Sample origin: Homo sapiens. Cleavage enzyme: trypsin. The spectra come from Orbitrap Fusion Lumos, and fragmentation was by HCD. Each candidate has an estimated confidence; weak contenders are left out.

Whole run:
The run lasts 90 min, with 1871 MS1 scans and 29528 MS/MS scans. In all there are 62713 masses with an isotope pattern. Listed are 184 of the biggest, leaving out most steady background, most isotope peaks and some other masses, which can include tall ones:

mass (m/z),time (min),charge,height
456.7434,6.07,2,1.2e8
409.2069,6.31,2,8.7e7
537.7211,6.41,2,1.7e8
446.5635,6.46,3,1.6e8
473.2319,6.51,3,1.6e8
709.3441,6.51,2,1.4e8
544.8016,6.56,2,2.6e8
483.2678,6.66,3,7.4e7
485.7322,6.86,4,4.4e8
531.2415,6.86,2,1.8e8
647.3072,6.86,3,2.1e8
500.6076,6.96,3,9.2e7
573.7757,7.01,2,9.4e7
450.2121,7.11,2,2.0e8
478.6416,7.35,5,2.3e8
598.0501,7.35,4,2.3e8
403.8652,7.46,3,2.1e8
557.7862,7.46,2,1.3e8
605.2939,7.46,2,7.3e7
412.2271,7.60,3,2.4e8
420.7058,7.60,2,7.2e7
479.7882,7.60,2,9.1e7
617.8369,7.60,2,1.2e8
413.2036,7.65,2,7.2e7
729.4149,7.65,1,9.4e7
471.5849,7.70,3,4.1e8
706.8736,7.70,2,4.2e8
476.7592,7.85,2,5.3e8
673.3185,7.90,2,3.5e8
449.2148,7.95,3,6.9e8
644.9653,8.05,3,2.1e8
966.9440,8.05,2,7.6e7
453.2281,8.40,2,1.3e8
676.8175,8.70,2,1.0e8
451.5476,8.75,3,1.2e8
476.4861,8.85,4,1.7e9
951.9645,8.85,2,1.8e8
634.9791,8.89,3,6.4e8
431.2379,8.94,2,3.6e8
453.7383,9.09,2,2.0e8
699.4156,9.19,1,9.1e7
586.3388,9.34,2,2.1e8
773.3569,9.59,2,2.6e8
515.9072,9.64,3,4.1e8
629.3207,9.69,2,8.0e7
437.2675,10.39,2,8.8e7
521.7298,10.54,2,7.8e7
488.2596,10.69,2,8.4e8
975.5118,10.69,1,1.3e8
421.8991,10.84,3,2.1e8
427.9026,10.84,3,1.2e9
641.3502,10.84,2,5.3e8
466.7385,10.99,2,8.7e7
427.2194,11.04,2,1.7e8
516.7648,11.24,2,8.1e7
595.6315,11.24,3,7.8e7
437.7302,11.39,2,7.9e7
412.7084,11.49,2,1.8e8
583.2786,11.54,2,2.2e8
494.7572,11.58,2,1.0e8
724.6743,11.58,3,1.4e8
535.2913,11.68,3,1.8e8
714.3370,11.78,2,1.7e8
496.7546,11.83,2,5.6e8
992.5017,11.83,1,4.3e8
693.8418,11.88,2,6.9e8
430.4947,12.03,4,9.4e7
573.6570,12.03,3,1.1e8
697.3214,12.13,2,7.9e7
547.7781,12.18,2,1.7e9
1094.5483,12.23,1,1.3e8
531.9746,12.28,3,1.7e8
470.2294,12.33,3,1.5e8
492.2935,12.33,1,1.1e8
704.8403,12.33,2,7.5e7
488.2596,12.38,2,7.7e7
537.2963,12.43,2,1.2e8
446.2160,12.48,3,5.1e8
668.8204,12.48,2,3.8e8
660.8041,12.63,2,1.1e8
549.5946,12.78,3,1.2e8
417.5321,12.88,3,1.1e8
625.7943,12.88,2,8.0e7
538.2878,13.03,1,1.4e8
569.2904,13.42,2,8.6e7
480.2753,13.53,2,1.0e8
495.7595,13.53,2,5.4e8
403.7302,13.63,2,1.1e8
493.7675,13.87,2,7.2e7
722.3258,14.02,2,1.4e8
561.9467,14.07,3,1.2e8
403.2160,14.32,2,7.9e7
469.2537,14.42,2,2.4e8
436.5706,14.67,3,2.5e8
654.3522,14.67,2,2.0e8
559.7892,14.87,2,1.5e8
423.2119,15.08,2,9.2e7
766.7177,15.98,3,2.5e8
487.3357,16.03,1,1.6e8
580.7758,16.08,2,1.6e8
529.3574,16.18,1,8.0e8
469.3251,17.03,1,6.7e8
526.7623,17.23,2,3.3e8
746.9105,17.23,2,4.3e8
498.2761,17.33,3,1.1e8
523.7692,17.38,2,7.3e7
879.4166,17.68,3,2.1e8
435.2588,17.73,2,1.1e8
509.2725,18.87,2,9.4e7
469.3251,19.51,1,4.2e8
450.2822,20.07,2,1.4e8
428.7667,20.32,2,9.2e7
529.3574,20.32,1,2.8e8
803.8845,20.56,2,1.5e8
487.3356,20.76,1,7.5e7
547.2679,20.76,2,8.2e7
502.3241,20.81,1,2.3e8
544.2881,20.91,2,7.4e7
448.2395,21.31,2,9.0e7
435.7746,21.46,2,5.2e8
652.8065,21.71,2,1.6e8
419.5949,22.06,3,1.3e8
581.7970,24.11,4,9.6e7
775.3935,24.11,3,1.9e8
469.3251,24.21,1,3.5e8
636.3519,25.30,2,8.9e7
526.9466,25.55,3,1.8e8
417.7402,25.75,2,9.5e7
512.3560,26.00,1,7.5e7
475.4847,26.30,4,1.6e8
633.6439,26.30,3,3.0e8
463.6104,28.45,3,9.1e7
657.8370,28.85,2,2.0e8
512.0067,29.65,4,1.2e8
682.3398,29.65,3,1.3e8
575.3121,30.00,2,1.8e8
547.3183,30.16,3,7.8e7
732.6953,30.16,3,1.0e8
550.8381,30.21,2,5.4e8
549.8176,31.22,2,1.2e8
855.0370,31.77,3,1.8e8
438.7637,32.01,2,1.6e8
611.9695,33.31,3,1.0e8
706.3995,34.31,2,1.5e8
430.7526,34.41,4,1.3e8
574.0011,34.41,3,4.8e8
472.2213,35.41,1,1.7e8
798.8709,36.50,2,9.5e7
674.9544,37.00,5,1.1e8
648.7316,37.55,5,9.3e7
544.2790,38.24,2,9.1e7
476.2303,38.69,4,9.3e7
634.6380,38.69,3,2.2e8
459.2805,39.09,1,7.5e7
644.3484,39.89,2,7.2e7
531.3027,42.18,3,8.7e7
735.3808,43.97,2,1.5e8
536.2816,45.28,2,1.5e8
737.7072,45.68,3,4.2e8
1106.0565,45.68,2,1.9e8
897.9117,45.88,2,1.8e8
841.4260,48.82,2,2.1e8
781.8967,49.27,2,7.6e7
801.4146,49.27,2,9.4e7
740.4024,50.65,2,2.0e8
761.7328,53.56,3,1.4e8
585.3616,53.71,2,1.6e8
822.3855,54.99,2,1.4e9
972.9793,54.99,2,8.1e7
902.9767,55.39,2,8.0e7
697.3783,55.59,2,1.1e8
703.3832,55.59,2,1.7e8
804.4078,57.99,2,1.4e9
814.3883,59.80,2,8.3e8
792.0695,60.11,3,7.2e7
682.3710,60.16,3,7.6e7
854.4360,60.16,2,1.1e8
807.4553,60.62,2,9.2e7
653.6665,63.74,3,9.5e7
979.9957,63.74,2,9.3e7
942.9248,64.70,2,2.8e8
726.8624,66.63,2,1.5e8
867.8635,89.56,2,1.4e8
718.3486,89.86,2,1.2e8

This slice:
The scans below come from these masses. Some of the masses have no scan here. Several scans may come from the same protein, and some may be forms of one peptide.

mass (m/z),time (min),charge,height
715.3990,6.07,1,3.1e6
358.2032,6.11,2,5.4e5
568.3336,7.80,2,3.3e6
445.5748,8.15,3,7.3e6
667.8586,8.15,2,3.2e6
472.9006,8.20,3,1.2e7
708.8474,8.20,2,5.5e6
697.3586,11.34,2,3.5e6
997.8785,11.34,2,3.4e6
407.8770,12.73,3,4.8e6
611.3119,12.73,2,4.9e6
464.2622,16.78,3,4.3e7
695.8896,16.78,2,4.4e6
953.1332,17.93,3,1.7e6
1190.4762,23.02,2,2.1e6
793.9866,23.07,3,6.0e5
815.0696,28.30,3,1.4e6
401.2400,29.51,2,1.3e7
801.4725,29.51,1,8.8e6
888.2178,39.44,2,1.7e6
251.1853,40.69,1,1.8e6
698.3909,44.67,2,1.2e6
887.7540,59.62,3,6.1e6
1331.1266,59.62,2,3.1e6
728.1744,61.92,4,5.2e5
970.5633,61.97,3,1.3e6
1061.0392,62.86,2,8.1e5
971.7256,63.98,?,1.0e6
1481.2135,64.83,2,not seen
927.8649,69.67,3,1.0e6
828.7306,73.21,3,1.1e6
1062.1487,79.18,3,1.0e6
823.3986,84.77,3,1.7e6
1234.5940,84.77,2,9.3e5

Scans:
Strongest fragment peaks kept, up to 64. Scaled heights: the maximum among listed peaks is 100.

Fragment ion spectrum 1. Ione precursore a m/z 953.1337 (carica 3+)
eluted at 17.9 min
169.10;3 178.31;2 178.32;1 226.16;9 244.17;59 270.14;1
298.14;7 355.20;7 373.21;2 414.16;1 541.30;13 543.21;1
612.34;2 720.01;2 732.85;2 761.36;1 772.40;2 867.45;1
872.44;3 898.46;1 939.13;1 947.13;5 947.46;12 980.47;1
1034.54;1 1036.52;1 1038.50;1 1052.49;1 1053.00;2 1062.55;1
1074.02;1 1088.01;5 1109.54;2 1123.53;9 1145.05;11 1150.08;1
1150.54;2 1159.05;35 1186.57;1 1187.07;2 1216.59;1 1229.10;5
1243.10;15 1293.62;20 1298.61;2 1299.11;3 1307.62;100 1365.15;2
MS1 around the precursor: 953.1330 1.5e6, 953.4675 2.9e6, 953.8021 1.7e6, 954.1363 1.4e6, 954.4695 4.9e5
Marked peaks: y2 +PK 244.17 | y3 +E 373.21 | y5 +PA 541.30 | y6 +A 612.34 | y10 898.46 | y19^2 867.45 | y28^3 872.44 | b4 414.16 | b5 +E 543.21 | b14^2 732.85 | b15^2 +G 761.36 | b20^2 980.47 | b22^2 +GS 1052.49 | b23^2 +A 1088.01 | b24^2 +A 1123.53 | b25^2 +A 1159.05 | b27^2 +PA 1243.10 | b28^2 +E 1307.62 | y2-H2O 226.16 | y3-H2O 355.20 | y23-NH3^2 1062.55 | b25-NH3^2 1150.54 | b28-H2O^2 1298.61 | b28-NH3^2 1299.11 | precursor-H2O^3 947.13 | precursor-NH3^3 947.46 | internal-PA 169.10 | internal-PAE 298.14 | b22^2 13C 1053.00
Possible peptides: {"(+42.01)-AENGESSGPPRPSRGPAAAQGSAAAPAEPK": 0.90}

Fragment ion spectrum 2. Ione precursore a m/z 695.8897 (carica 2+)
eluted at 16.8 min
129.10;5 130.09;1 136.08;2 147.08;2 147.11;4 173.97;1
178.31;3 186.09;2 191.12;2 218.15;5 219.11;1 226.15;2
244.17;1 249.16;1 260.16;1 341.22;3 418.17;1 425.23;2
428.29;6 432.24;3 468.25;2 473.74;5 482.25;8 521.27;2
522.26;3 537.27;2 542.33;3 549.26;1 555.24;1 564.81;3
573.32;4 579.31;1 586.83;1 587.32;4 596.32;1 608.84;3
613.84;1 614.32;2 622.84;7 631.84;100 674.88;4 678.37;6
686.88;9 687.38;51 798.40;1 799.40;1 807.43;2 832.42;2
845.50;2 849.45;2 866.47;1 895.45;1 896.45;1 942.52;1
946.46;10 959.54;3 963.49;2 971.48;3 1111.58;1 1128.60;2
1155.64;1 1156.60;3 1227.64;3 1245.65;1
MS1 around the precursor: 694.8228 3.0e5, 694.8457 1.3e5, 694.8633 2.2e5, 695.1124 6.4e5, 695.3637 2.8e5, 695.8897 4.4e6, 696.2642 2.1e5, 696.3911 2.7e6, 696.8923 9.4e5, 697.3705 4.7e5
Marked peaks: y1 +K 147.11 | y2 +A 218.15 | y4 +PL 428.29 | y5 +N 542.33 | y7 +FR 845.50 | y8 +N 959.54 | y10^2 +GR 586.83 | b2 +FA 219.11 | b4 +GR 432.24 | b7 +NFR 849.45 | b7^2 425.23 | b8 +N 963.49 | b8^2 482.25 | b10^2 +PL 587.32 | b11^2 +A 622.84 | y1-H2O 129.10 | y1-NH3 130.09 | y8-NH3 942.52 | b7-NH3 832.42 | b8-NH3 946.46 | b8-NH3^2 473.74 | b9-NH3^2 522.26 | b10-NH3 1156.60 | b11-NH3 1227.64 | b11-NH3^2 614.32 | a2 191.12 | precursor-H2O^2 686.88 | precursor-NH3^2 687.38
Possible peptides: {"FAGRNFRNPLAK": 0.99}

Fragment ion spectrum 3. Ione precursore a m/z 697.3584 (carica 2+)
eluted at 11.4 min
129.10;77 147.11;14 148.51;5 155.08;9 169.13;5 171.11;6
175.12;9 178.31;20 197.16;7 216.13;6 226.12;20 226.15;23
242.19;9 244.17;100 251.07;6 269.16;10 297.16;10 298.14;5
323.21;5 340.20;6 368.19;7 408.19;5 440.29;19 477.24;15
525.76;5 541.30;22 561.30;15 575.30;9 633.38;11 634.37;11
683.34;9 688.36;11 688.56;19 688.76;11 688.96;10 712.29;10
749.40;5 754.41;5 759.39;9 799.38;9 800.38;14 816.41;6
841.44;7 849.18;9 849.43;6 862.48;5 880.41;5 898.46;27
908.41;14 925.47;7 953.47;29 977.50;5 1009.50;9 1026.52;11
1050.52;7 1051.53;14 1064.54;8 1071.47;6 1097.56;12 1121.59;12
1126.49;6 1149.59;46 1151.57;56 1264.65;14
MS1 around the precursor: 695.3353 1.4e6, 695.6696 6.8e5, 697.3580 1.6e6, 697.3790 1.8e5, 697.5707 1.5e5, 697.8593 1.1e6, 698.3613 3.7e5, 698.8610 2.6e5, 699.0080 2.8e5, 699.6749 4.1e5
Compared with scan 1, the neutral mass is about 1463.68 Da lighter. Shared peaks include scan 1's y2, y5 and y10.
Marked peaks: y1 +K 147.11 | y2 +P 244.17 | y5 +PAE 541.30 | y8 +AAA 754.41 | y9 +S 841.44 | y10 +G 898.46 | y11 +Q 1026.52 | y12 +A 1097.56 | b2 +GP 155.08 | b3 +A 226.12 | b4 +A 297.16 | b5 +A 368.19 | y1-H2O 129.10 | y2-H2O 226.15 | y11-NH3 1009.50 | y13-NH3 1151.57 | a4 269.16 | a5 340.20 | internal-PAE 298.14
Possible peptides: {"GPAAAQGSAAAPAEPK": 0.99}

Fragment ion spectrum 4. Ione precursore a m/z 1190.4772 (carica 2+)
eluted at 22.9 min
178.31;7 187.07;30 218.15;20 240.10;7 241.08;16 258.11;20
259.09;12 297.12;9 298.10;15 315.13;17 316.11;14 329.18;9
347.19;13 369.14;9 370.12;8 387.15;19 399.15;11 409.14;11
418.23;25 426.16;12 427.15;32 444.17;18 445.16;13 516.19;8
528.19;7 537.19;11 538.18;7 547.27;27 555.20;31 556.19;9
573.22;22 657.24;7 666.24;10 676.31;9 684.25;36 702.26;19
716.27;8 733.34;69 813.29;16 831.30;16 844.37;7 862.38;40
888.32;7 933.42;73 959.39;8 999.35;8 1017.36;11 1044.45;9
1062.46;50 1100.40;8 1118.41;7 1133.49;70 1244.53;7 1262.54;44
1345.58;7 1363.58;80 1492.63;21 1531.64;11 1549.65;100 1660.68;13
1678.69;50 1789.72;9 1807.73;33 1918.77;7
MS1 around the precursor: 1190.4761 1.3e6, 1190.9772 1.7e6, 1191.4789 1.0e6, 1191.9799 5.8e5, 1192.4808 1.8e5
Marked peaks: y2 +AK 218.15 | y3 +E 347.19 | y4 +A 418.23 | y5 +E 547.27 | y6 +E 676.31 | y7 +G 733.34 | y8 +E 862.38 | y9 +A 933.42 | y10 +E 1062.46 | y11 +A 1133.49 | y12 +E 1262.54 | y13 +T 1363.58 | y14 +E 1492.63 | y15 +G 1549.65 | y16 +E 1678.69 | y17 +E 1807.73 | b2 +EE 259.09 | b3 +G 316.11 | b4 +E 445.16 | b5 +Q 573.22 | b6 +E 702.26 | b7 +E 831.30 | b8 +G 888.32 | b9 +E 1017.36 | b10 +T 1118.41 | y3-H2O 329.18 | y8-H2O 844.37 | y10-H2O 1044.45 | y12-H2O 1244.53 | y13-H2O 1345.58 | y15-H2O 1531.64 | y16-H2O 1660.68 | y17-H2O 1789.72 | y18-NH3 1918.77 | y18-H2O^2 959.39 | b2-H2O 241.08 | b3-H2O 298.10 | b4-H2O 427.15 | b5-H2O 555.20 | b5-NH3 556.19 | b6-H2O 684.25 | b7-H2O 813.29 | b9-H2O 999.35 | b10-H2O 1100.40 | internal-EG 187.07 | internal-EQ-H2O 240.10 | internal-EQ 258.11 | internal-GEQ-H2O 297.12 | internal-GEQ 315.13 | internal-EQE-H2O 369.14 | internal-EQE 387.15 | internal-EGEQ 444.17 | internal-EQEE 516.19
Possible peptides: {"EEGEQEEGETEAEAEGEEAEAK": 0.99}

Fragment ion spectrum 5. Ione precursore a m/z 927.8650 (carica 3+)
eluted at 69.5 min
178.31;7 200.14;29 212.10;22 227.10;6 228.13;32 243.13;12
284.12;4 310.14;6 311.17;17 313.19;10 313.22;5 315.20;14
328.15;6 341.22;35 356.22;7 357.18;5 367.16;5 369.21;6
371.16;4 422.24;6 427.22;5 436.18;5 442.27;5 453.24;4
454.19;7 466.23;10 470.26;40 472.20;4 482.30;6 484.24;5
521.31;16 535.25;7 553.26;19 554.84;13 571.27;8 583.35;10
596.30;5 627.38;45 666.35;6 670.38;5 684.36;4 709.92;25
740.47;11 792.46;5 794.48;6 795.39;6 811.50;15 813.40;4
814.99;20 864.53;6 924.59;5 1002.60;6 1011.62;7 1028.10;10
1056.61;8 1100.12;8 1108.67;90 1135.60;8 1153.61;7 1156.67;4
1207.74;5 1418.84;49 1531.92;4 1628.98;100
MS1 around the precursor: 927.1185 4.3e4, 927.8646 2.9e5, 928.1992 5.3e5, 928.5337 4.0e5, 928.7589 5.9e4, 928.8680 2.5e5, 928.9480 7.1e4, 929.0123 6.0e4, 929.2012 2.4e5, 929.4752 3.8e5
Marked peaks: y3 +PAK 315.20 | y6 +PSK 627.38 | y7 +L 740.47 | y8 +A 811.50 | y9 +I 924.59 | y10 +S 1011.62 | y11 +P 1108.67 | y11^2 554.84 | y12 +V 1207.74 | y14 +PN 1418.84 | y14^2 709.92 | y15 +L 1531.92 | y16 +P 1628.98 | y16^2 814.99 | y17^2 +V 864.53 | y20^2 +PET 1028.10 | y21^2 +G 1056.61 | y22^2 +S 1100.12 | y23^2 +I 1156.67 | b2 +NL 228.13 | b3 +L 341.22 | b4 +E 470.26 | b5 +I 583.35 | b6 +S 670.38 | b11 1153.61 | y8-NH3 794.48 | b4-NH3 453.24 | b11-H2O 1135.60 | a2 200.14 | a3 313.22 | a4 442.27 | internal-PN 212.10 | internal-PE 227.10 | internal-LE 243.13 | internal-GPE 284.12 | internal-PET-H2O 310.14 | internal-PNV 311.17 | internal-PSK 313.19 | internal-PET 328.15 | internal-LLE 356.22 | internal-PSIA 369.21 | internal-SGPE 371.16 | internal-PLPN 422.24 | internal-PETV 427.22 | internal-PSIAL 482.30 | internal-PLPNV 521.31
Possible peptides: {"NLLEISGPETVPLPNVPSIALPSKPAK": 0.99}

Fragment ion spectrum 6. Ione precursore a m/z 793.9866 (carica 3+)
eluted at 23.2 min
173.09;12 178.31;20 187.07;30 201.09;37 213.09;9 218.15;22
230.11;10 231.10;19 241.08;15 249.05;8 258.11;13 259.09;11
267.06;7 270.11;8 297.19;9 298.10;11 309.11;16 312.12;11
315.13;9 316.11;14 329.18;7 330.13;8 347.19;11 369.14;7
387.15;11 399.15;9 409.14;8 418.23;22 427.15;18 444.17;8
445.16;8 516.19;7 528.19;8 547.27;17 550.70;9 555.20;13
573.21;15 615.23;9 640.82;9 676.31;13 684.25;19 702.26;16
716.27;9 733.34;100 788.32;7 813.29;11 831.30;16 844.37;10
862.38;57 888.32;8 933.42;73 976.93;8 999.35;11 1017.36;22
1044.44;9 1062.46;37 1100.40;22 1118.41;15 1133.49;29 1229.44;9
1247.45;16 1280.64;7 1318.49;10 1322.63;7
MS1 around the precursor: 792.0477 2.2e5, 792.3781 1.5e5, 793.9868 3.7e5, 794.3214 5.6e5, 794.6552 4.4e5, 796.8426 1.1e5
The same neutral mass as scan 4, at another charge and at about the same time. The peaks in common include scan 4's y4, y5, y6, y7, y8, y9, y10 and y11.
Marked peaks: y2 +AK 218.15 | y3 +E 347.19 | y4 +A 418.23 | y5 +E 547.27 | y6 +E 676.31 | y7 +G 733.34 | y8 +E 862.38 | y9 +A 933.42 | y10 +E 1062.46 | y11 +A 1133.49 | b2 +EE 259.09 | b3 +G 316.11 | b4 +E 445.16 | b5 +Q 573.21 | b6 +E 702.26 | b7 +E 831.30 | b8 +G 888.32 | b9 +E 1017.36 | b10 +T 1118.41 | b11 +E 1247.45 | b12 +A 1318.49 | y3-H2O 329.18 | y8-H2O 844.37 | y10-H2O 1044.44 | b2-H2O 241.08 | b3-H2O 298.10 | b4-H2O 427.15 | b5-H2O 555.20 | b6-H2O 684.25 | b7-H2O 813.29 | b9-H2O 999.35 | b10-H2O 1100.40 | b11-H2O 1229.44 | a2 231.10 | internal-EA-CO 173.09 | internal-EG 187.07 | internal-EA 201.09 | internal-EQ-CO 230.11 | internal-EQ 258.11 | internal-EAE-H2O 312.12 | internal-GEQ 315.13 | internal-EAE 330.13 | internal-EQE-H2O 369.14 | internal-EQE 387.15 | internal-EGEQ 444.17 | internal-EQEE 516.19
Possible peptides: {"EEGEQEEGETEAEAEGEEAEAK": 0.99}

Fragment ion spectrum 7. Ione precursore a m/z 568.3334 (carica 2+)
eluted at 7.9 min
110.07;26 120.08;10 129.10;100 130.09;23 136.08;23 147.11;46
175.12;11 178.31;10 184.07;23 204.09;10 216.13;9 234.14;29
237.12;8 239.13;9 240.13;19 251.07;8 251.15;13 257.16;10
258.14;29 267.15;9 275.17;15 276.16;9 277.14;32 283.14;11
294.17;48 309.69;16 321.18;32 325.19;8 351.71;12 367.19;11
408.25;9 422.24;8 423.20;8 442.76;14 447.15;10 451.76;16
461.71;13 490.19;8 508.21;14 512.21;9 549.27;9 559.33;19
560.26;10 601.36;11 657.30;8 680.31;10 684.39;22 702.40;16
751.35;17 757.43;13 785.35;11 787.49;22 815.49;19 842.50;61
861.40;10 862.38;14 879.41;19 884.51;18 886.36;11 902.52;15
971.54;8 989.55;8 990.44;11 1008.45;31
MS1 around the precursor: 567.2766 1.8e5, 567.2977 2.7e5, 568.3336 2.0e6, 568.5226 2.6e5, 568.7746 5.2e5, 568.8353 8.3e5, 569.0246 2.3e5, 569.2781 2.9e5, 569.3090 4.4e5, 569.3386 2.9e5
Marked peaks: y1 +K 147.11 | y2 +S 234.14 | y3 +S 321.18 | y8 842.50 | b2 +HR 294.17 | b5 +PPI 601.36 | b6 +T 702.40 | b6^2 351.71 | b7 +I 815.49 | b7^2 408.25 | b8 +S 902.52 | b8^2 451.76 | b9 +S 989.55 | y1-H2O 129.10 | y1-NH3 130.09 | y2-H2O 216.13 | b2-H2O 276.16 | b2-NH3 277.14 | b6-H2O 684.39 | b8-H2O 884.51 | b8-H2O^2 442.76 | b9-H2O 971.54 | a7 787.49 | precursor-H2O^2 559.33 | imm(H) 110.07
Possible peptides: {"HRPPITISSK": 0.99}

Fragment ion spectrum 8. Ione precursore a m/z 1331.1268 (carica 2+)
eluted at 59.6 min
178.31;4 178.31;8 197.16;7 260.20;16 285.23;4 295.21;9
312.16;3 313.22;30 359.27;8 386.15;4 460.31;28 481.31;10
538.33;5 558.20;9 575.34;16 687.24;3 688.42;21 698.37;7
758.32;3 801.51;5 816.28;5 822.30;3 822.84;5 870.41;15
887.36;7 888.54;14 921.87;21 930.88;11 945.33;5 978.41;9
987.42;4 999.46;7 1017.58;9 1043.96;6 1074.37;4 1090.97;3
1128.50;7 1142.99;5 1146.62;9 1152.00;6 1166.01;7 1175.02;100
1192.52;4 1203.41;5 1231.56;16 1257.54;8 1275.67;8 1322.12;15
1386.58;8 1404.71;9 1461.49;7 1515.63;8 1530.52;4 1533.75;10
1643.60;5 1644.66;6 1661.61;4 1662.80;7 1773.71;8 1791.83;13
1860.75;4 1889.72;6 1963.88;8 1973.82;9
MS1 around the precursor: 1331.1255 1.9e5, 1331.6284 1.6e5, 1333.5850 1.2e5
Marked peaks: y2 +LK 260.20 | y3 +V 359.27 | y4 +T 460.31 | y5 +D 575.34 | y6 +L 688.42 | y7 +I 801.51 | y8 +S 888.54 | y9 +E 1017.58 | y10 +E 1146.62 | y11 +E 1275.67 | y12 +E 1404.71 | y13 +E 1533.75 | y14 +E 1662.80 | y15 +E 1791.83 | y17 +GD 1963.88 | y19^2 +GC(+57.02) 1090.97 | y21^2 +PA 1175.02 | y22^2 +I 1231.56 | b3 +KAI 313.22 | b5 +PA 481.31 | b6 +G 538.33 | b7 +C(+57.02) 698.37 | b9 +GD 870.41 | b10 +E 999.46 | b11 +E 1128.50 | b12 +E 1257.54 | b13 +E 1386.58 | b14 +E 1515.63 | b14^2 758.32 | b15 +E 1644.66 | b15^2 822.84 | b16 +E 1773.71 | b16^2 887.36 | b17 +S 1860.75 | b17^2 930.88 | b18 +I 1973.82 | b18^2 987.42 | b19^2 +L 1043.96 | b21^2 +DT 1152.00 | y21-H2O^2 1166.01 | b3-H2O 295.21 | b17-H2O^2 921.87 | b18-H2O^2 978.41 | b21-H2O^2 1142.99 | b22-H2O^2 1192.52 | a3 285.23 | precursor-H2O^2 1322.12 | internal-PAGC(+57.02) 386.15 | internal-PAGC(+57.02)GD 558.20
Possible peptides: {"KAIPAGC(+57.02)GDEEEEEEESILDTVLK": 0.99}

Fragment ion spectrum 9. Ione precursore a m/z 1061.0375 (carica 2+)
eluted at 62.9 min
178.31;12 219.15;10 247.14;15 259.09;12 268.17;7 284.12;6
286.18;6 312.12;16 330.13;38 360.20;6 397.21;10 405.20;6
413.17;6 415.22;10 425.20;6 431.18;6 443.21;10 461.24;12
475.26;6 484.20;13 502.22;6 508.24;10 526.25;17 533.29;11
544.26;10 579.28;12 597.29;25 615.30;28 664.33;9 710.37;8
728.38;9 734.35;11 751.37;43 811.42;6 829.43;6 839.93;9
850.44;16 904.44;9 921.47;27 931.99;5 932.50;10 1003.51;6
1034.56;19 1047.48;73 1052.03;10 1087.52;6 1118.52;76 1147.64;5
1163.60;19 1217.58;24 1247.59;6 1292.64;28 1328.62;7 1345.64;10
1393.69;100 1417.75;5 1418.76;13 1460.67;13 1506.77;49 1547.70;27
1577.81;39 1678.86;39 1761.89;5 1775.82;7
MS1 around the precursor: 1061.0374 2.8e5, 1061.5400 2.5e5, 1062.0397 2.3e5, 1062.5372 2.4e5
Marked peaks: y3 +EEK 405.20 | y4 +K 533.29 | y5 +M 664.33 | y6 +S 751.37 | y7 +V 850.44 | y8 +A 921.47 | y9 +L 1034.56 | y10 +E 1163.60 | y11 +E 1292.64 | y12 +T 1393.69 | y13 +I 1506.77 | y14 +A 1577.81 | y15 +T 1678.86 | y15^2 839.93 | y17^2 +AL 931.99 | b2 +EE 259.09 | b3 +A 330.13 | b4 +L 443.21 | b5 +T 544.26 | b6 +A 615.30 | b7 +I 728.38 | b8 +T 829.43 | b10 +EE 1087.52 | y8-NH3 904.44 | b3-H2O 312.12 | b4-H2O 425.20 | b5-H2O 526.25 | b6-H2O 597.29 | b7-H2O 710.37 | b8-H2O 811.42 | a4 415.22 | precursor-H2O^2 1052.03 | internal-ALT-H2O 268.17 | internal-ALT 286.18 | y17^2 13C 932.50
Possible peptides: {"EEALTAITEELAVSMKEEK": 0.99}

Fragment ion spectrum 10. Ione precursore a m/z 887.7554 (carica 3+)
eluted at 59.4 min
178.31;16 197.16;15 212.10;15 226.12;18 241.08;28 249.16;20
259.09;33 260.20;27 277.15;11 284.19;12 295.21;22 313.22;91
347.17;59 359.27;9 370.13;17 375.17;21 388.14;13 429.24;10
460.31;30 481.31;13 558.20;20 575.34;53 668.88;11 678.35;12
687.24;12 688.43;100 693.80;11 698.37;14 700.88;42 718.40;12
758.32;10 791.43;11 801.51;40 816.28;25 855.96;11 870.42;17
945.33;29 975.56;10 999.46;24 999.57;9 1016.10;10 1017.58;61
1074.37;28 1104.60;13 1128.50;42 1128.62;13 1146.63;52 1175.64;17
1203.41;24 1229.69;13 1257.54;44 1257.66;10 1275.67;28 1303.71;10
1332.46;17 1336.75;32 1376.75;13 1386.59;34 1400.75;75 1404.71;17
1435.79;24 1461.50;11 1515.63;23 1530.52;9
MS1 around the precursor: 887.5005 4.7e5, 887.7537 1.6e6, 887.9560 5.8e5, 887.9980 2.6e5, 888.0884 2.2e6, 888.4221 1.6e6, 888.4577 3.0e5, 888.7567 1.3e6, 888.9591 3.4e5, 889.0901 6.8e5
The same neutral mass as scan 8, at another charge and at about the same time. The peaks in common include that scan's y4, y5, y6, y7, y9, y10, y11 and y12.
Marked peaks: y2 +LK 260.20 | y3 +V 359.27 | y4 +T 460.31 | y5 +D 575.34 | y6 +L 688.43 | y7 +I 801.51 | y9 +ES 1017.58 | y10 +E 1146.63 | y11 +E 1275.67 | y12 +E 1404.71 | b3 +KAI 313.22 | b5 +PA 481.31 | b7 +GC(+57.02) 698.37 | b9 +GD 870.42 | b10 +E 999.46 | b11 +E 1128.50 | b12 +E 1257.54 | b13 +E 1386.59 | b13^2 693.80 | b14 +E 1515.63 | b14^2 758.32 | y9-H2O 999.57 | y10-H2O 1128.62 | y11-H2O 1257.66 | b3-H2O 295.21 | internal-PAG 226.12 | internal-EE-H2O 241.08 | internal-EE 259.09 | internal-EEE-H2O 370.13 | internal-EEE 388.14 | internal-SILD 429.24 | internal-PAGC(+57.02)GD 558.20
Possible peptides: {"KAIPAGC(+57.02)GDEEEEEEESILDTVLK": 0.99}
Probable second peptide in the scan: GPGYPQAEALLAEAM(+15.99)LK, charge 2, m/z 887.96; its peaks: b3 212.10 | b4 375.17 | y6 678.35 | y7 791.43 | y9 975.56 | y10 1104.60 | y11 1175.64 | y13 1400.75

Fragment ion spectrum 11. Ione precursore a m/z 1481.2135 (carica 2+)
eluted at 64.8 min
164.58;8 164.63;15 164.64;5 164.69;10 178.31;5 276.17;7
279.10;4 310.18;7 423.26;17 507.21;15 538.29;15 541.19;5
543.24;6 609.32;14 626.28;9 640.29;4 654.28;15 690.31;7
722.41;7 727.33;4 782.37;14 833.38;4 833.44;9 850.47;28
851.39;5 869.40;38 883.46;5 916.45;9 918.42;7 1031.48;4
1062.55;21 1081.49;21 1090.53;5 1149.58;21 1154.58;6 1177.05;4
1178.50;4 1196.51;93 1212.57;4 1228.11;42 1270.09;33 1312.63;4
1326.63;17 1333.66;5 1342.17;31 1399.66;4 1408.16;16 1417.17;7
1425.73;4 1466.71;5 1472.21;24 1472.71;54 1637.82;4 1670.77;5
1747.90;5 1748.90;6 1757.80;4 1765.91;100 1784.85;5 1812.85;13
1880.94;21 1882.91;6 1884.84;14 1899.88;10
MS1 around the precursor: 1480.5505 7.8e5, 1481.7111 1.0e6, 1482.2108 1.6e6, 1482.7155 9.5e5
Marked peaks: y2 +YK 310.18 | y3 +L 423.26 | y4 +D 538.29 | y5 +A 609.32 | y6 +L 722.41 | y7 +Q 850.47 | y9 +PD 1062.55 | y10 +S 1149.58 | y12 +YI 1425.73 | y15 +PSR 1765.91 | y15^2 883.46 | y16 +D 1880.94 | y19^2 +SPD 1090.53 | y20^2 +K 1154.58 | y21^2 +F 1228.11 | y23^2 +LD 1342.17 | b2 +YD 279.10 | b4 +LD 507.21 | b5 +F 654.28 | b6 +K 782.37 | b7 +S 869.40 | b9 +PD 1081.49 | b10 +D 1196.51 | b15 1812.85 | b16 +S 1899.88 | b20^2 1177.05 | b21^2 +A 1212.57 | b22^2 +D 1270.09 | b23^2 +L 1326.63 | b24^2 +Y 1408.16 | y7-NH3 833.44 | y15-H2O 1747.90 | y15-NH3 1748.90 | y23-NH3^2 1333.66 | b7-H2O 851.39 | b10-H2O 1178.50 | a5 626.28 | a15 1784.85 | precursor-H2O^2 1472.21 | precursor-NH3^2 1472.71 | internal-FK 276.17 | internal-PDQLAD 640.29
Possible peptides: {"YDLDFKSPDDPSRYISPDQLADLYK": 0.99}

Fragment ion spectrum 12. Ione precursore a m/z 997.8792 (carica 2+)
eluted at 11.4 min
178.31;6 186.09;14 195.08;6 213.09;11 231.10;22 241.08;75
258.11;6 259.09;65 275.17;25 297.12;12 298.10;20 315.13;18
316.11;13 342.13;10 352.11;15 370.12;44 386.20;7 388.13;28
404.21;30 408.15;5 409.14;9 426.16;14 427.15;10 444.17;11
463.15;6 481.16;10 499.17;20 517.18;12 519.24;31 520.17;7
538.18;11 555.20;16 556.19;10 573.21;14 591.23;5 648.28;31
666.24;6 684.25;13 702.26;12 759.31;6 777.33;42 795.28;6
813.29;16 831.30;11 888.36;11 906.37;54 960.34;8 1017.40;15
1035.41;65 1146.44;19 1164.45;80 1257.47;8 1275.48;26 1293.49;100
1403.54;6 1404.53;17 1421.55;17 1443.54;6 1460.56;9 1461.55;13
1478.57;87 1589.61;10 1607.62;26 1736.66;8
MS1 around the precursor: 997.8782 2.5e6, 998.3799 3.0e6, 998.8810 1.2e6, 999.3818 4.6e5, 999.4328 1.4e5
Marked peaks: y3 +GAK 275.17 | y4 +E 404.21 | y5 +D 519.24 | y6 +E 648.28 | y7 +E 777.33 | y8 +E 906.37 | y9 +E 1035.41 | y10 +E 1164.45 | y11 +E 1293.49 | y12 +Q 1421.55 | y13 +G 1478.57 | y14 +E 1607.62 | y15 +E 1736.66 | b2 +EE 259.09 | b3 +E 388.13 | b4 +E 517.18 | b6 +GQ 702.26 | b7 +E 831.30 | b8 +E 960.34 | y4-H2O 386.20 | y7-H2O 759.31 | y8-H2O 888.36 | y9-H2O 1017.40 | y10-H2O 1146.44 | y11-H2O 1275.48 | y12-H2O 1403.54 | y12-NH3 1404.53 | y13-H2O 1460.56 | y13-NH3 1461.55 | y14-H2O 1589.61 | b2-H2O 241.08 | b3-H2O 370.12 | b4-H2O 499.17 | b5-H2O 556.19 | b6-H2O 684.25 | b7-H2O 813.29 | a2 231.10 | internal-GQ 186.09 | internal-QE 258.11 | internal-EGQ-H2O 297.12 | internal-EEG-H2O 298.10 | internal-EGQ 315.13 | internal-EEG 316.11 | internal-EEGQ 444.17
Possible peptides: {"EEEEGQEEEEEEDEGAK": 0.99}

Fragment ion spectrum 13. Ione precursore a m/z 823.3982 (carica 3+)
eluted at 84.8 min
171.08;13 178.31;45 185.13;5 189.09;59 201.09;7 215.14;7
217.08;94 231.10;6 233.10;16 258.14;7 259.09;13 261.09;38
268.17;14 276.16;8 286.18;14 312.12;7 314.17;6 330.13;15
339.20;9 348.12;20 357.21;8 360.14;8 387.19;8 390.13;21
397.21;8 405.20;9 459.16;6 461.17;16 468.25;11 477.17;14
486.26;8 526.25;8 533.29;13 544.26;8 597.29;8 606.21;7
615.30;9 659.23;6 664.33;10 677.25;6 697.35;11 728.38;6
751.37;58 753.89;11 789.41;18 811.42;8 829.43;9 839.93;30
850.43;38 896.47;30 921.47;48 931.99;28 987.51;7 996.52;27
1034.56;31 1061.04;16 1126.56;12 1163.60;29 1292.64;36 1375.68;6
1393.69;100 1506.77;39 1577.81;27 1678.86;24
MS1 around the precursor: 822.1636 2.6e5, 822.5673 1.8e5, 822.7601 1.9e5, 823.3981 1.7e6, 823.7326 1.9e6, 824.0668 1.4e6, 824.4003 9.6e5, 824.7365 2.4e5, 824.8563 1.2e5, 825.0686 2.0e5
Relative to scan 9, the neutral mass is about 347.11 Da heavier. Shared peaks include that scan's y10, y11, y12, y13, y14, y15, y15^2 and y17^2. Shifted by that mass: that scan's b2 to 606.21 (b5 here), b3 to 677.25 (b6 here).
Marked peaks: y2 +EK 276.16 | y3 +E 405.20 | y4 +K 533.29 | y5 +M 664.33 | y6 +S 751.37 | y7 +V 850.43 | y8 +A 921.47 | y9 +L 1034.56 | y10 +E 1163.60 | y11 +E 1292.64 | y12 +T 1393.69 | y12^2 697.35 | y13 +I 1506.77 | y13^2 753.89 | y14 +A 1577.81 | y14^2 789.41 | y15 +T 1678.86 | y15^2 839.93 | y16^2 +L 896.47 | y17^2 +A 931.99 | y18^2 +E 996.52 | y19^2 +E 1061.04 | y20^2 +M 1126.56 | b2 +SE 217.08 | b3 +M 348.12 | b4 +E 477.17 | b5 +E 606.21 | b6 +A 677.25 | y2-H2O 258.14 | y3-H2O 387.19 | y12-H2O 1375.68 | y18-H2O^2 987.51 | b4-H2O 459.16 | b6-H2O 659.23 | a2 189.09 | internal-AL 185.13 | internal-EA 201.09 | internal-LT 215.14 | internal-TE 231.10 | internal-EM-CO 233.10 | internal-EE 259.09 | internal-EM 261.09 | internal-ALT-H2O 268.17 | internal-ALT 286.18 | internal-EEA-H2O 312.12 | internal-EAL 314.17 | internal-EEA 330.13 | internal-ALTA 357.21 | internal-TEE 360.14 | internal-EME 390.13 | internal-MEEA 461.17
Possible peptides: {"SEMEEALTAITEELAVSMKEEK": 0.99}

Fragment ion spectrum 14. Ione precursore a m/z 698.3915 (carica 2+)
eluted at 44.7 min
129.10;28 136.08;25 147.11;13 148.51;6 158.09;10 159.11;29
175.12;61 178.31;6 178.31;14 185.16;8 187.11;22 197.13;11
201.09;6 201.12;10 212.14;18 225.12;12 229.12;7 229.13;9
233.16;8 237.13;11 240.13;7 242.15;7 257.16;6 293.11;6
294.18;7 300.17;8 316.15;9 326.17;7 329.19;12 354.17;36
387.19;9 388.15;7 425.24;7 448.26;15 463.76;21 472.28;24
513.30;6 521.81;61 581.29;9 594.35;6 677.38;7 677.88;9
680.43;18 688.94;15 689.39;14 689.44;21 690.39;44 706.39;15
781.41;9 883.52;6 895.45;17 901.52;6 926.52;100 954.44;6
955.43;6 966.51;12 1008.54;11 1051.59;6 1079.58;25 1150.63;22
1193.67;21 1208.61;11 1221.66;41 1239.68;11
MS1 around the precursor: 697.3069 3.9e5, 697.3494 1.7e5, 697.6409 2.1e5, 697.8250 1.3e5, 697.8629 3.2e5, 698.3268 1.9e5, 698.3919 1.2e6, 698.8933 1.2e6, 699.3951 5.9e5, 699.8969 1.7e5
Marked peaks: y1 +R 175.12 | y6 690.39 | y8^2 +PR 472.28 | y9^2 +V 521.81 | b2 +(-17.03)-QL 225.12 | b3 +E 354.17 | b6 +VPR 706.39 | b8 +PY 966.51 | b9 +I 1079.58 | b10 +A 1150.63 | b11 +A 1221.66 | y1-NH3 158.09 | y2-NH3 229.13 | y3-NH3 300.17 | y8-NH3 926.52 | y8-NH3^2 463.76 | y9-NH3^2 513.30 | a2 197.13 | a3 326.17 | a9 1051.59 | a11 1193.67 | precursor-H2O^2 689.39 | internal-EV-CO 201.12 | internal-EV 229.12 | imm(Y) 136.08
Possible peptides: {"(-17.03)-QLEVPRPYIAAR": 0.99}

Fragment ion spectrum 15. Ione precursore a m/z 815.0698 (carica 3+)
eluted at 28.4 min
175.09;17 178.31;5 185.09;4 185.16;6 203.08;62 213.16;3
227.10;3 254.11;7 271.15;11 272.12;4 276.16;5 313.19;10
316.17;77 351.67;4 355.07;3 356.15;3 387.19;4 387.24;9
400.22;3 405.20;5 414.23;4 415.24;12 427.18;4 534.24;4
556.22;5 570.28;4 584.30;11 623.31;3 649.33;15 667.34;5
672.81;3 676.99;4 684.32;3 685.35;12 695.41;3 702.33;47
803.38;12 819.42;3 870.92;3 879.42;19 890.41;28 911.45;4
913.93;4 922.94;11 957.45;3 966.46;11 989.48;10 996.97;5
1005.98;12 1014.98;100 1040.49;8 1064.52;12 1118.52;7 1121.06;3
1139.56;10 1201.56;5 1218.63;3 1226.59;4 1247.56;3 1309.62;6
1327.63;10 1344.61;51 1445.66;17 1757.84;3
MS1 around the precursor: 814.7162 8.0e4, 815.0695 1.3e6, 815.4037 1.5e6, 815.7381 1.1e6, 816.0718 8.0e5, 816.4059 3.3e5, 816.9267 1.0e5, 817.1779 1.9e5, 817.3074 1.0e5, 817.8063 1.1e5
Marked peaks: y2 +EK 276.16 | y3 +E 405.20 | y4 +E 534.24 | y6 +PA 702.33 | y6^2 351.67 | y7 +T 803.38 | y8 +S 890.41 | y9 +V 989.48 | y10 +E 1118.52 | y11 +E 1247.56 | y12 +P 1344.61 | y12^2 672.81 | y13 +T 1445.66 | y16 +PSK 1757.84 | y16^2 879.42 | y17^2 +S 922.94 | y18^2 +S 966.46 | y19^2 +P 1014.98 | y20^2 +V 1064.52 | y21^2 +I 1121.06 | b2 +AM 203.08 | b3 +I 316.17 | b4 +V 415.24 | y3-H2O 387.19 | y6-H2O 684.32 | y17-H2O^2 913.93 | y18-H2O^2 957.45 | y19-H2O^2 1005.98 | b18-NH3^2 911.45 | a2 175.09 | a4 387.24 | internal-PS 185.09 | internal-IV-CO 185.16 | internal-IV 213.16 | internal-PE 227.10 | internal-PSS-H2O 254.11 | internal-PSS 272.12 | internal-PSK 313.19 | internal-PEE 356.15 | internal-SPSK 400.22 | internal-PSKT 414.23 | internal-PAEE 427.18 | internal-PAEEE 556.22 | internal-PSSPSK 584.30
Possible peptides: {"AMIVPSSPSKTPEEVSTPAEEEK": 0.99}

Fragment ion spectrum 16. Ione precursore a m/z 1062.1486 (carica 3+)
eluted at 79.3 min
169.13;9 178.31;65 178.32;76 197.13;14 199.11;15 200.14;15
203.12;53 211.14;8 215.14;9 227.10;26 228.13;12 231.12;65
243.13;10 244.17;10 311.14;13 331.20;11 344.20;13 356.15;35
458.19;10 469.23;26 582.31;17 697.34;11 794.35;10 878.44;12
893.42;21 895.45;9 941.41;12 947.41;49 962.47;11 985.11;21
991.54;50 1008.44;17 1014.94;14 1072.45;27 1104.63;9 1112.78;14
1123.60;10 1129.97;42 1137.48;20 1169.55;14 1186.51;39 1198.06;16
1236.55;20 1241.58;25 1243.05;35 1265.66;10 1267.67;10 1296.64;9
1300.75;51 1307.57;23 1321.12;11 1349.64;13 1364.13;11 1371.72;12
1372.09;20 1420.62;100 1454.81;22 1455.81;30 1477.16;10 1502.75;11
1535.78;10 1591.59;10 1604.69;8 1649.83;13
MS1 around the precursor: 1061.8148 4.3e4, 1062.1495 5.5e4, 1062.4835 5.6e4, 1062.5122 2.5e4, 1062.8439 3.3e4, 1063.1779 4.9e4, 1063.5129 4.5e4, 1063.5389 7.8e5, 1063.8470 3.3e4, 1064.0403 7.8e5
Marked peaks: y9 1123.60 | y11 +TF 1371.72 | y12 +M 1502.75 | y13 +F 1649.83 | y21^2 1169.55 | y22^2 +G 1198.06 | y23^2 +S 1241.58 | y26^2 +SGT 1364.13 | b5 458.19 | b4-H2O 311.14
Possible peptides: {"(+42.01)-AASGESGTSGGGGSTEEAFMTFYSEVKQIEK": 0.90}

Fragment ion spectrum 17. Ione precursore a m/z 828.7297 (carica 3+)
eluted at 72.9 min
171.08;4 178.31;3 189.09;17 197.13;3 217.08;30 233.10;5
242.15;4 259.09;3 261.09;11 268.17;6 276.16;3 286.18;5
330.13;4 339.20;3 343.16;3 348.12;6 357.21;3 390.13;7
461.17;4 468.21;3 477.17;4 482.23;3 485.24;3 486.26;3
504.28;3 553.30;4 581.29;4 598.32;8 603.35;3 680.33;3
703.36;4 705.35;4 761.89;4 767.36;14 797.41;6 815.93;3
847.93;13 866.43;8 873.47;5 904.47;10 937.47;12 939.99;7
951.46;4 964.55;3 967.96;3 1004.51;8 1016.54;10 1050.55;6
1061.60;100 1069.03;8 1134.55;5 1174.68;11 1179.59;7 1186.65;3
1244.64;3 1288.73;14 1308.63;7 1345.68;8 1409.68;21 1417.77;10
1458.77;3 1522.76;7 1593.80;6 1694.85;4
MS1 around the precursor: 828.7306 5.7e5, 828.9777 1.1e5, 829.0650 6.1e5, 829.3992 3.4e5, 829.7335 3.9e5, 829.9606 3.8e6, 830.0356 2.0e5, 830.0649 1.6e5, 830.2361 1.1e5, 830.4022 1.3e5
Compared with scan 13, this peptide measures about 15.99 Da heavier. Recurring here: that scan's b2, b3, b4 and y2. Moved by the same mass: that scan's y5 to 680.33, y6 to 767.36, y7 to 866.43, y8 to 937.47, y9 to 1050.55.
Marked peaks: y2 +EK 276.16 | y5 +M(+15.99)KE 680.33 | y6 +S 767.36 | y7 +V 866.43 | y8 +A 937.47 | y9 +L 1050.55 | y10 +E 1179.59 | y11 +E 1308.63 | y12 +T 1409.68 | y12^2 705.35 | y13 +I 1522.76 | y13^2 761.89 | y14 +A 1593.80 | y14^2 797.41 | y15 +T 1694.85 | y15^2 847.93 | y16^2 +L 904.47 | y17^2 +A 939.99 | y18^2 +E 1004.51 | y19^2 +E 1069.03 | y20^2 +M 1134.55 | b2 +SE 217.08 | b3 +M 348.12 | b4 +E 477.17 | y6-CH4SO 703.36 | y8-CH4SO 873.47 | y10-H2O^2 581.29 | y11-CH4SO 1244.64 | y12-CH4SO 1345.68 | y13-CH4SO 1458.77 | y15-CH4SO^2 815.93 | a2 189.09 | internal-EM-CO 233.10 | internal-EE 259.09 | internal-EM 261.09 | internal-ALT-H2O 268.17 | internal-ALT 286.18 | internal-EEA 330.13 | internal-ALTA 357.21 | internal-EME 390.13 | internal-MEEA 461.17
Possible peptides: {"SEMEEALTAITEELAVSM(+15.99)KEEK": 0.99}

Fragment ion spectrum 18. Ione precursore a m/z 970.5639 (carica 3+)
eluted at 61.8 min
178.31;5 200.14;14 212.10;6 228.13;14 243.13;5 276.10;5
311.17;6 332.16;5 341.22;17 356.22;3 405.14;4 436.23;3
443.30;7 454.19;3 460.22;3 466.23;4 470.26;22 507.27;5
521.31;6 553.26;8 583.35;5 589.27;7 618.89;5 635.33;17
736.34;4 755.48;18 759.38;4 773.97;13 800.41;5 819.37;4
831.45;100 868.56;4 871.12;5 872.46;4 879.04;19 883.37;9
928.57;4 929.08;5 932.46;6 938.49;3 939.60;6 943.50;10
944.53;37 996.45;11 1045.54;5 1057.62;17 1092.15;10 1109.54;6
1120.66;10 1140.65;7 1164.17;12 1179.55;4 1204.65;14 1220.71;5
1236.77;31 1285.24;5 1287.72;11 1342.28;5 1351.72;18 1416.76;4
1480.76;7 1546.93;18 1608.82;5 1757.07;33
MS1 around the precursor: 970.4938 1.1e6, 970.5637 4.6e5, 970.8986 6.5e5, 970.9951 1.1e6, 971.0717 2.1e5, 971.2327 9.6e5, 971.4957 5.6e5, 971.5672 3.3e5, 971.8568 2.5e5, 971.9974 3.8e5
Relative to scan 5, this peptide measures about 128.10 Da heavier. Recurring here: scan 5's b2, b3, b4 and b5. Moved by the same mass: that scan's y3 to 443.30 (y4 here), y6 to 755.48 (y7 here), y7 to 868.56 (y8 here), y8 to 939.60 (y9 here), y11 to 1236.77 (y12 here).
Marked peaks: y4 443.30 | y7 +PSK 755.48 | y8 +L 868.56 | y9 +A 939.60 | y12 +PSI 1236.77 | y12^2 618.89 | y15 +PNV 1546.93 | y15^2 773.97 | y17 +PL 1757.07 | y17^2 879.04 | y18^2 +V 928.57 | y21^2 +PET 1092.15 | y22^2 +G 1120.66 | y23^2 +S 1164.17 | y24^2 +I 1220.71 | y25^2 +E 1285.24 | b2 +NL 228.13 | b3 +L 341.22 | b4 +E 470.26 | b5 +I 583.35 | a2 200.14 | internal-PN 212.10 | internal-LE 243.13 | internal-PNV 311.17 | internal-LLE 356.22 | internal-PLPNV 521.31 | y18^2 13C 929.08
Possible peptides: {"NLLEISGPETVPLPNVPSIALPSKPAKK": 0.99}
Probable second peptide in the scan: LAM(+15.99)QEFM(+15.99)ILPVGAANFR, charge 2, m/z 970.49; its peaks: b3 332.16 | y3 436.23 | b4 460.22 | y4 507.27 | b5 589.27 | y6 635.33 | b6 736.34 | y8 831.45 | b7 883.37 | y9 944.53 | b8 996.45 | y10 1057.62 | b9 1109.54 | y11 1204.65 | y12 1351.72 | y13 1480.76 | y14 1608.82

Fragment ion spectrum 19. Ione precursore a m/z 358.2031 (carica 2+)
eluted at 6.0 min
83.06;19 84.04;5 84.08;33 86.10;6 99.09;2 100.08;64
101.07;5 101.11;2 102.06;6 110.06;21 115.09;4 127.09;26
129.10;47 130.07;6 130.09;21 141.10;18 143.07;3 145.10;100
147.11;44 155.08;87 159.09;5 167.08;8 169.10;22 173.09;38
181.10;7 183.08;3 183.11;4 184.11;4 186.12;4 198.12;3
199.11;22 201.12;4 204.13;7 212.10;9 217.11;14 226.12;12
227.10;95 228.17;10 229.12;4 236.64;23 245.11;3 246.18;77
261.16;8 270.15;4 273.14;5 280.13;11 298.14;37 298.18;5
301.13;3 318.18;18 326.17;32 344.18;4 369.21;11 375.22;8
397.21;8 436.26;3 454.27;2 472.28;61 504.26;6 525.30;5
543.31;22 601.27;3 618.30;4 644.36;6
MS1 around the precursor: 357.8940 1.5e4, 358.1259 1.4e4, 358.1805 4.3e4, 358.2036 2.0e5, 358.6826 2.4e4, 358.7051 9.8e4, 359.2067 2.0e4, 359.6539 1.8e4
Marked peaks: y1 +K 147.11 | y2 +V 246.18 | y3 +E 375.22 | y4 +P 472.28 | y4^2 236.64 | y5 +A 543.31 | y6 +T 644.36 | b2 +AT 173.09 | y1-H2O 129.10 | y1-NH3 130.09 | y2-H2O 228.17 | y4-H2O 454.27 | y5-H2O 525.30 | b2-H2O 155.08 | b3-H2O 226.12 | a2 145.10 | internal-AP-CO 141.10 | internal-AP 169.10 | internal-PE-CO 199.11 | internal-EV-CO 201.12 | internal-PE 227.10 | internal-EV 229.12 | internal-TAP 270.15 | internal-APE-H2O 280.13 | internal-APE 298.14 | internal-PEV 326.17 | internal-APEV 397.21 | imm(E-H2O) 84.04 | imm(K-NH3) 84.08 | imm(K) 101.11 | imm(E) 102.06
Possible peptides: {"ATAPEVK": 0.99}

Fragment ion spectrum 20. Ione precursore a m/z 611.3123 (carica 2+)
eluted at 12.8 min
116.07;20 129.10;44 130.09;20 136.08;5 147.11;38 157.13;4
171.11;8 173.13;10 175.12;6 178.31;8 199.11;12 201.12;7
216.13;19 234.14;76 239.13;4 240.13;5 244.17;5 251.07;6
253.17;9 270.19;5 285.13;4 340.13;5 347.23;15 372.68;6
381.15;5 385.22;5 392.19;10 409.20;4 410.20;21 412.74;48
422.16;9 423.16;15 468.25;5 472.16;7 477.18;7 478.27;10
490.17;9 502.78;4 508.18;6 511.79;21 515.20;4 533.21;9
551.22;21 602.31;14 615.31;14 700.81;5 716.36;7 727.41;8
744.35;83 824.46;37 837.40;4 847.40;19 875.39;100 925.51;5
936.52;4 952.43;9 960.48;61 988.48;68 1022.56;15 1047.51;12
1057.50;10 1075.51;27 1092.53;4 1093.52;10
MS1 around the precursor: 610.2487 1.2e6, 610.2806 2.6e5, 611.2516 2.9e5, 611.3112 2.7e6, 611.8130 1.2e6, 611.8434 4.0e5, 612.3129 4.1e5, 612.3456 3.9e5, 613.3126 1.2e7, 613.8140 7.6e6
Marked peaks: y1 +K 147.11 | y2 +S 234.14 | y3 +L 347.23 | y4 +M 478.27 | y7 +TEE 837.40 | y8 +D 952.43 | b2 +LR 270.19 | b3 +D 385.22 | b5 +TE 615.31 | b6 +E 744.35 | b6^2 372.68 | b7 +M 875.39 | b8 +L 988.48 | b9 +S 1075.51 | y1-H2O 129.10 | y1-NH3 130.09 | y2-H2O 216.13 | y7-H2O^2 410.20 | b2-NH3 253.17 | b4-H2O 468.25 | b9-H2O 1057.50 | a6 716.36 | a7 847.40 | a8 960.48 | a9 1047.51 | precursor-H2O^2 602.31 | internal-LS-CO 173.13 | internal-LS 201.12
Possible peptides: {"LRDTEEMLSK": 0.99}

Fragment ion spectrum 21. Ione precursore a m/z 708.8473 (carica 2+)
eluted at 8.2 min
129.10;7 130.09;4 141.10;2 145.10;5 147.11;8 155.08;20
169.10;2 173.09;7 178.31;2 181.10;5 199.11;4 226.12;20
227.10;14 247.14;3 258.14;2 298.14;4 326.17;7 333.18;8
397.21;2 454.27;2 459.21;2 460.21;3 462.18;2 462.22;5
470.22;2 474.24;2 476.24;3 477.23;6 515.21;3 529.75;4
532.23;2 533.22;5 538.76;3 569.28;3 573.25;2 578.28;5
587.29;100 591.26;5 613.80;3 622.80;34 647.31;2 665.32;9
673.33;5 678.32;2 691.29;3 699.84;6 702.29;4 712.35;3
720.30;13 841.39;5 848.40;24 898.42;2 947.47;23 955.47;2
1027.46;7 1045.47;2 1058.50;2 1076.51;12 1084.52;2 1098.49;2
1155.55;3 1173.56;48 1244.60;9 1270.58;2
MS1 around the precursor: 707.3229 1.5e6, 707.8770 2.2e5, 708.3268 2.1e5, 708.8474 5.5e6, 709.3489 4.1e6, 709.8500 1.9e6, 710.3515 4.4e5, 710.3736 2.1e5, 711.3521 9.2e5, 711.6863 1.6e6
Compared with scan 19, the neutral mass is about 701.29 Da heavier. The peaks in common include that scan's b2 and y1. Shifted by that mass, divided by the ion's charge: that scan's y2 to 947.47 (y8 here), y3 to 1076.51 (y9 here), y4 to 1173.56 (y10 here), y4^2 to 587.29 (y10^2 here), y5 to 1244.60 (y11 here).
Marked peaks: y1 +K 147.11 | y3 +GE 333.18 | y4 +E 462.22 | y5 +E 591.26 | y6 +E 720.30 | y7 +K 848.40 | y8 +V 947.47 | y8^2 474.24 | y9 +E 1076.51 | y9^2 538.76 | y10 +P 1173.56 | y10^2 587.29 | y11 +A 1244.60 | y11^2 622.80 | y12^2 +T 673.33 | b2 +AT 173.09 | b5 +APE 470.22 | b9 955.47 | b10 +E 1084.52 | b12 +GE 1270.58 | y1-H2O 129.10 | y1-NH3 130.09 | y2-H2O 258.14 | y5-H2O 573.25 | y6-H2O 702.29 | y9-H2O 1058.50 | y9-H2O^2 529.75 | y10-H2O 1155.55 | y10-H2O^2 578.28 | y11-H2O^2 613.80 | b2-H2O 155.08 | b3-H2O 226.12 | a2 145.10 | precursor-H2O^2 699.84 | internal-AP-CO 141.10 | internal-AP 169.10 | internal-PE-CO 199.11 | internal-PE 227.10 | internal-APE 298.14 | internal-PEV 326.17 | internal-APEV 397.21 | internal-PEVK 454.27 | internal-PEVKEE 712.35
Possible peptides: {"ATAPEVKEEEGEK": 0.99}

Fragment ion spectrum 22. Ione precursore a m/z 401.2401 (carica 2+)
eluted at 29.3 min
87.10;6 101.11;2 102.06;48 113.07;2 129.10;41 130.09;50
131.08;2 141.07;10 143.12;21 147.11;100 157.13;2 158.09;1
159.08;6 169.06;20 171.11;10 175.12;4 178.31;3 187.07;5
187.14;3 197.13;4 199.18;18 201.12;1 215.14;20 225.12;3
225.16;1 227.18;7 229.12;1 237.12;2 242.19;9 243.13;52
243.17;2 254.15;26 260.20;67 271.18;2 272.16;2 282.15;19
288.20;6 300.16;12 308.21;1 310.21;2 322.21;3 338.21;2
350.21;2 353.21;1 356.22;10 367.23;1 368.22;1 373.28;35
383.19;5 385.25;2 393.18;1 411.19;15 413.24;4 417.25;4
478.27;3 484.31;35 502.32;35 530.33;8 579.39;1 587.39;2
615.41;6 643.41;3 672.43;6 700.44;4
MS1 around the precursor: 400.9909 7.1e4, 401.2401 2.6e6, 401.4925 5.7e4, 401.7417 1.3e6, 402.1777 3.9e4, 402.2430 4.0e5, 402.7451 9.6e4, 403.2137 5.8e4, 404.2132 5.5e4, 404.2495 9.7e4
Marked peaks: y1 +K 147.11 | y2 +L 260.20 | y3 +L 373.28 | y4 +E 502.32 | y5 +L 615.41 | y5^2 308.21 | y6 +G 672.43 | b2 +EG 187.07 | b3 +L 300.16 | y1-H2O 129.10 | y1-NH3 130.09 | y2-H2O 242.19 | y2-NH3 243.17 | y4-H2O 484.31 | b2-H2O 169.06 | b3-H2O 282.15 | b4-H2O 411.19 | a1 102.06 | a2 159.08 | a3 272.16 | internal-GL-CO 143.12 | internal-GL 171.11 | internal-LL-CO 199.18 | internal-LE-CO 215.14 | internal-LE-H2O 225.12 | internal-LL 227.18 | internal-LE 243.13 | internal-LEL-H2O 338.21 | internal-LEL 356.22 | internal-GLEL 413.24 | imm(K) 101.11
Possible peptides: {"EGLELLK": 0.90}

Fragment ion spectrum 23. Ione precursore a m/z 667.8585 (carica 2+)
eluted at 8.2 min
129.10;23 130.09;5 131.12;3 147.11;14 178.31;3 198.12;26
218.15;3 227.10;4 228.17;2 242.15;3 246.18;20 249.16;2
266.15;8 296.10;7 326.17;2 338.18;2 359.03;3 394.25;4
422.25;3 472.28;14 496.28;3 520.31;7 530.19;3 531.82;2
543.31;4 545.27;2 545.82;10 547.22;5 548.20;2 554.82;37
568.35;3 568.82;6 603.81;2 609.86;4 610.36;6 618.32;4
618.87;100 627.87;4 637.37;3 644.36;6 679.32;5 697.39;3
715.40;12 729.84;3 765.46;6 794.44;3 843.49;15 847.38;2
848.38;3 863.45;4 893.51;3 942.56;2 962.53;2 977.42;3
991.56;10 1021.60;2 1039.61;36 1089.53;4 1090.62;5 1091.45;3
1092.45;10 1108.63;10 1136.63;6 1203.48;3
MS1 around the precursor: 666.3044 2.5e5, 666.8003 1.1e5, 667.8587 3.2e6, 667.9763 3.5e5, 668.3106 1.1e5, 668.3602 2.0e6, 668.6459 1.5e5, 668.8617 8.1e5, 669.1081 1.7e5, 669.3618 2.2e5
Relative to scan 19, the neutral mass is about 619.31 Da heavier. The peaks in common include scan 19's y1, y2, y4, y5 and y6.
Marked peaks: y1 +K 147.11 | y2 +V 246.18 | y4 +PE 472.28 | y5 +A 543.31 | y6 +T 644.36 | y7 +A 715.40 | y8 +K 843.49 | y8^2 422.25 | y9 +V 942.56 | y10 +P 1039.61 | y10^2 520.31 | y11^2 +S(+79.97) 603.81 | b2 +KS(+79.97) 296.10 | b10 1089.53 | b10^2 545.27 | y1-H2O 129.10 | y1-NH3 130.09 | y2-H2O 228.17 | y7-H2O 697.39 | y10-H2O 1021.60 | y11-H3PO4 1108.63 | y11-H3PO4^2 554.82 | b2-H3PO4 198.12 | b4-H3PO4 394.25 | b8-H3PO4 765.46 | b10-H3PO4 991.56 | b10-H3PO4^2 496.28 | b11-H3PO4 1090.62 | b11-H3PO4^2 545.82 | precursor-H3PO4^2 618.87 | internal-PE 227.10 | internal-PEV 326.17 | internal-PVKATA 568.35
Possible peptides: {"KS(+79.97)PVKATAPEVK": 0.99}

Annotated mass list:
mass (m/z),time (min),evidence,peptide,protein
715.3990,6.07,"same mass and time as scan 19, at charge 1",ATAPEVK,NEFM
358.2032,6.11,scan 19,ATAPEVK,NEFM
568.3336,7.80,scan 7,HRPPITISSK,NEFM
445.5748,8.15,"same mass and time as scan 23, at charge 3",KS(+79.97)PVKATAPEVK,NEFM
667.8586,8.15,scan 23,KS(+79.97)PVKATAPEVK,NEFM
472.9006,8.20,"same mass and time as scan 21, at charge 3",ATAPEVKEEEGEK,NEFM
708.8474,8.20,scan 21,ATAPEVKEEEGEK,NEFM
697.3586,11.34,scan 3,GPAAAQGSAAAPAEPK,UBQLN2
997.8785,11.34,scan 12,EEEEGQEEEEEEDEGAK,NEFM
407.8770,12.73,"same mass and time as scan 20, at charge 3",LRDTEEMLSK,CHMP4B
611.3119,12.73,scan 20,LRDTEEMLSK,CHMP4B
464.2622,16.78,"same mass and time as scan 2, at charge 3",FAGRNFRNPLAK,ENO1
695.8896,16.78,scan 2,FAGRNFRNPLAK,ENO1
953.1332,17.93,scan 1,(+42.01)-AENGESSGPPRPSRGPAAAQGSAAAPAEPK,UBQLN2
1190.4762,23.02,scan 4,EEGEQEEGETEAEAEGEEAEAK,NEFM
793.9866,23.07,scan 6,EEGEQEEGETEAEAEGEEAEAK,NEFM
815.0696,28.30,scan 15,AMIVPSSPSKTPEEVSTPAEEEK,ANK2
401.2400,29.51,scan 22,EGLELLK,ENO1 (or a close relative)
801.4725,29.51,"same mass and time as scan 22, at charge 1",EGLELLK,ENO1 (or a close relative)
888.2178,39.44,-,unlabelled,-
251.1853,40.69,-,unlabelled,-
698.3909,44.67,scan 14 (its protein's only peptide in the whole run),(-17.03)-QLEVPRPYIAAR,PTPRS (rests on one peptide)
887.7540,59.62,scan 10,KAIPAGC(+57.02)GDEEEEEEESILDTVLK,CPLX2
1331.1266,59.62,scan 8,KAIPAGC(+57.02)GDEEEEEEESILDTVLK,CPLX2
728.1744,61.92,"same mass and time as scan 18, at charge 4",NLLEISGPETVPLPNVPSIALPSKPAKK,CHMP4B
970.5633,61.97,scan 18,NLLEISGPETVPLPNVPSIALPSKPAKK,CHMP4B
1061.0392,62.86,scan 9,EEALTAITEELAVSMKEEK,NEFM
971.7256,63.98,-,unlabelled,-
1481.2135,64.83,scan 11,YDLDFKSPDDPSRYISPDQLADLYK,ENO1
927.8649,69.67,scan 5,NLLEISGPETVPLPNVPSIALPSKPAK,CHMP4B
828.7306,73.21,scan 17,SEMEEALTAITEELAVSM(+15.99)KEEK,NEFM
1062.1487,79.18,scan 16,(+42.01)-AASGESGTSGGGGSTEEAFMTFYSEVKQIEK,DNAJC8
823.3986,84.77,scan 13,SEMEEALTAITEELAVSMKEEK,NEFM
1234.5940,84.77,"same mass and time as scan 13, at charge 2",SEMEEALTAITEELAVSMKEEK,NEFM

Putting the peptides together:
- Scans 1 and 3: 2 peptides of Ubiquilin-2 (UBQLN2, Q9UHD9). These scans cover residues 2-31 of its 624 residues.
- Scans 2, 11 and 22: 3 peptides of Alpha-enolase (ENO1, P06733). These scans cover residues 222-228, 257-281 and 423-434 of its 434 residues. 1 of the peptides could also come from a close relative.
- Scans 4, 6, 7, 9, 12, 13, 17, 19, 21 and 23: 8 peptides of Neurofilament medium polypeptide (NEFM, P07197). These scans cover residues 426-435, 467-488, 510-544 and 562-583 of its 916 residues.
- Scans 5, 18 and 20: 3 peptides of Charged multivesicular body protein 4b (CHMP4B, Q9H444). These scans cover residues 29-38 and 179-206 of its 224 residues.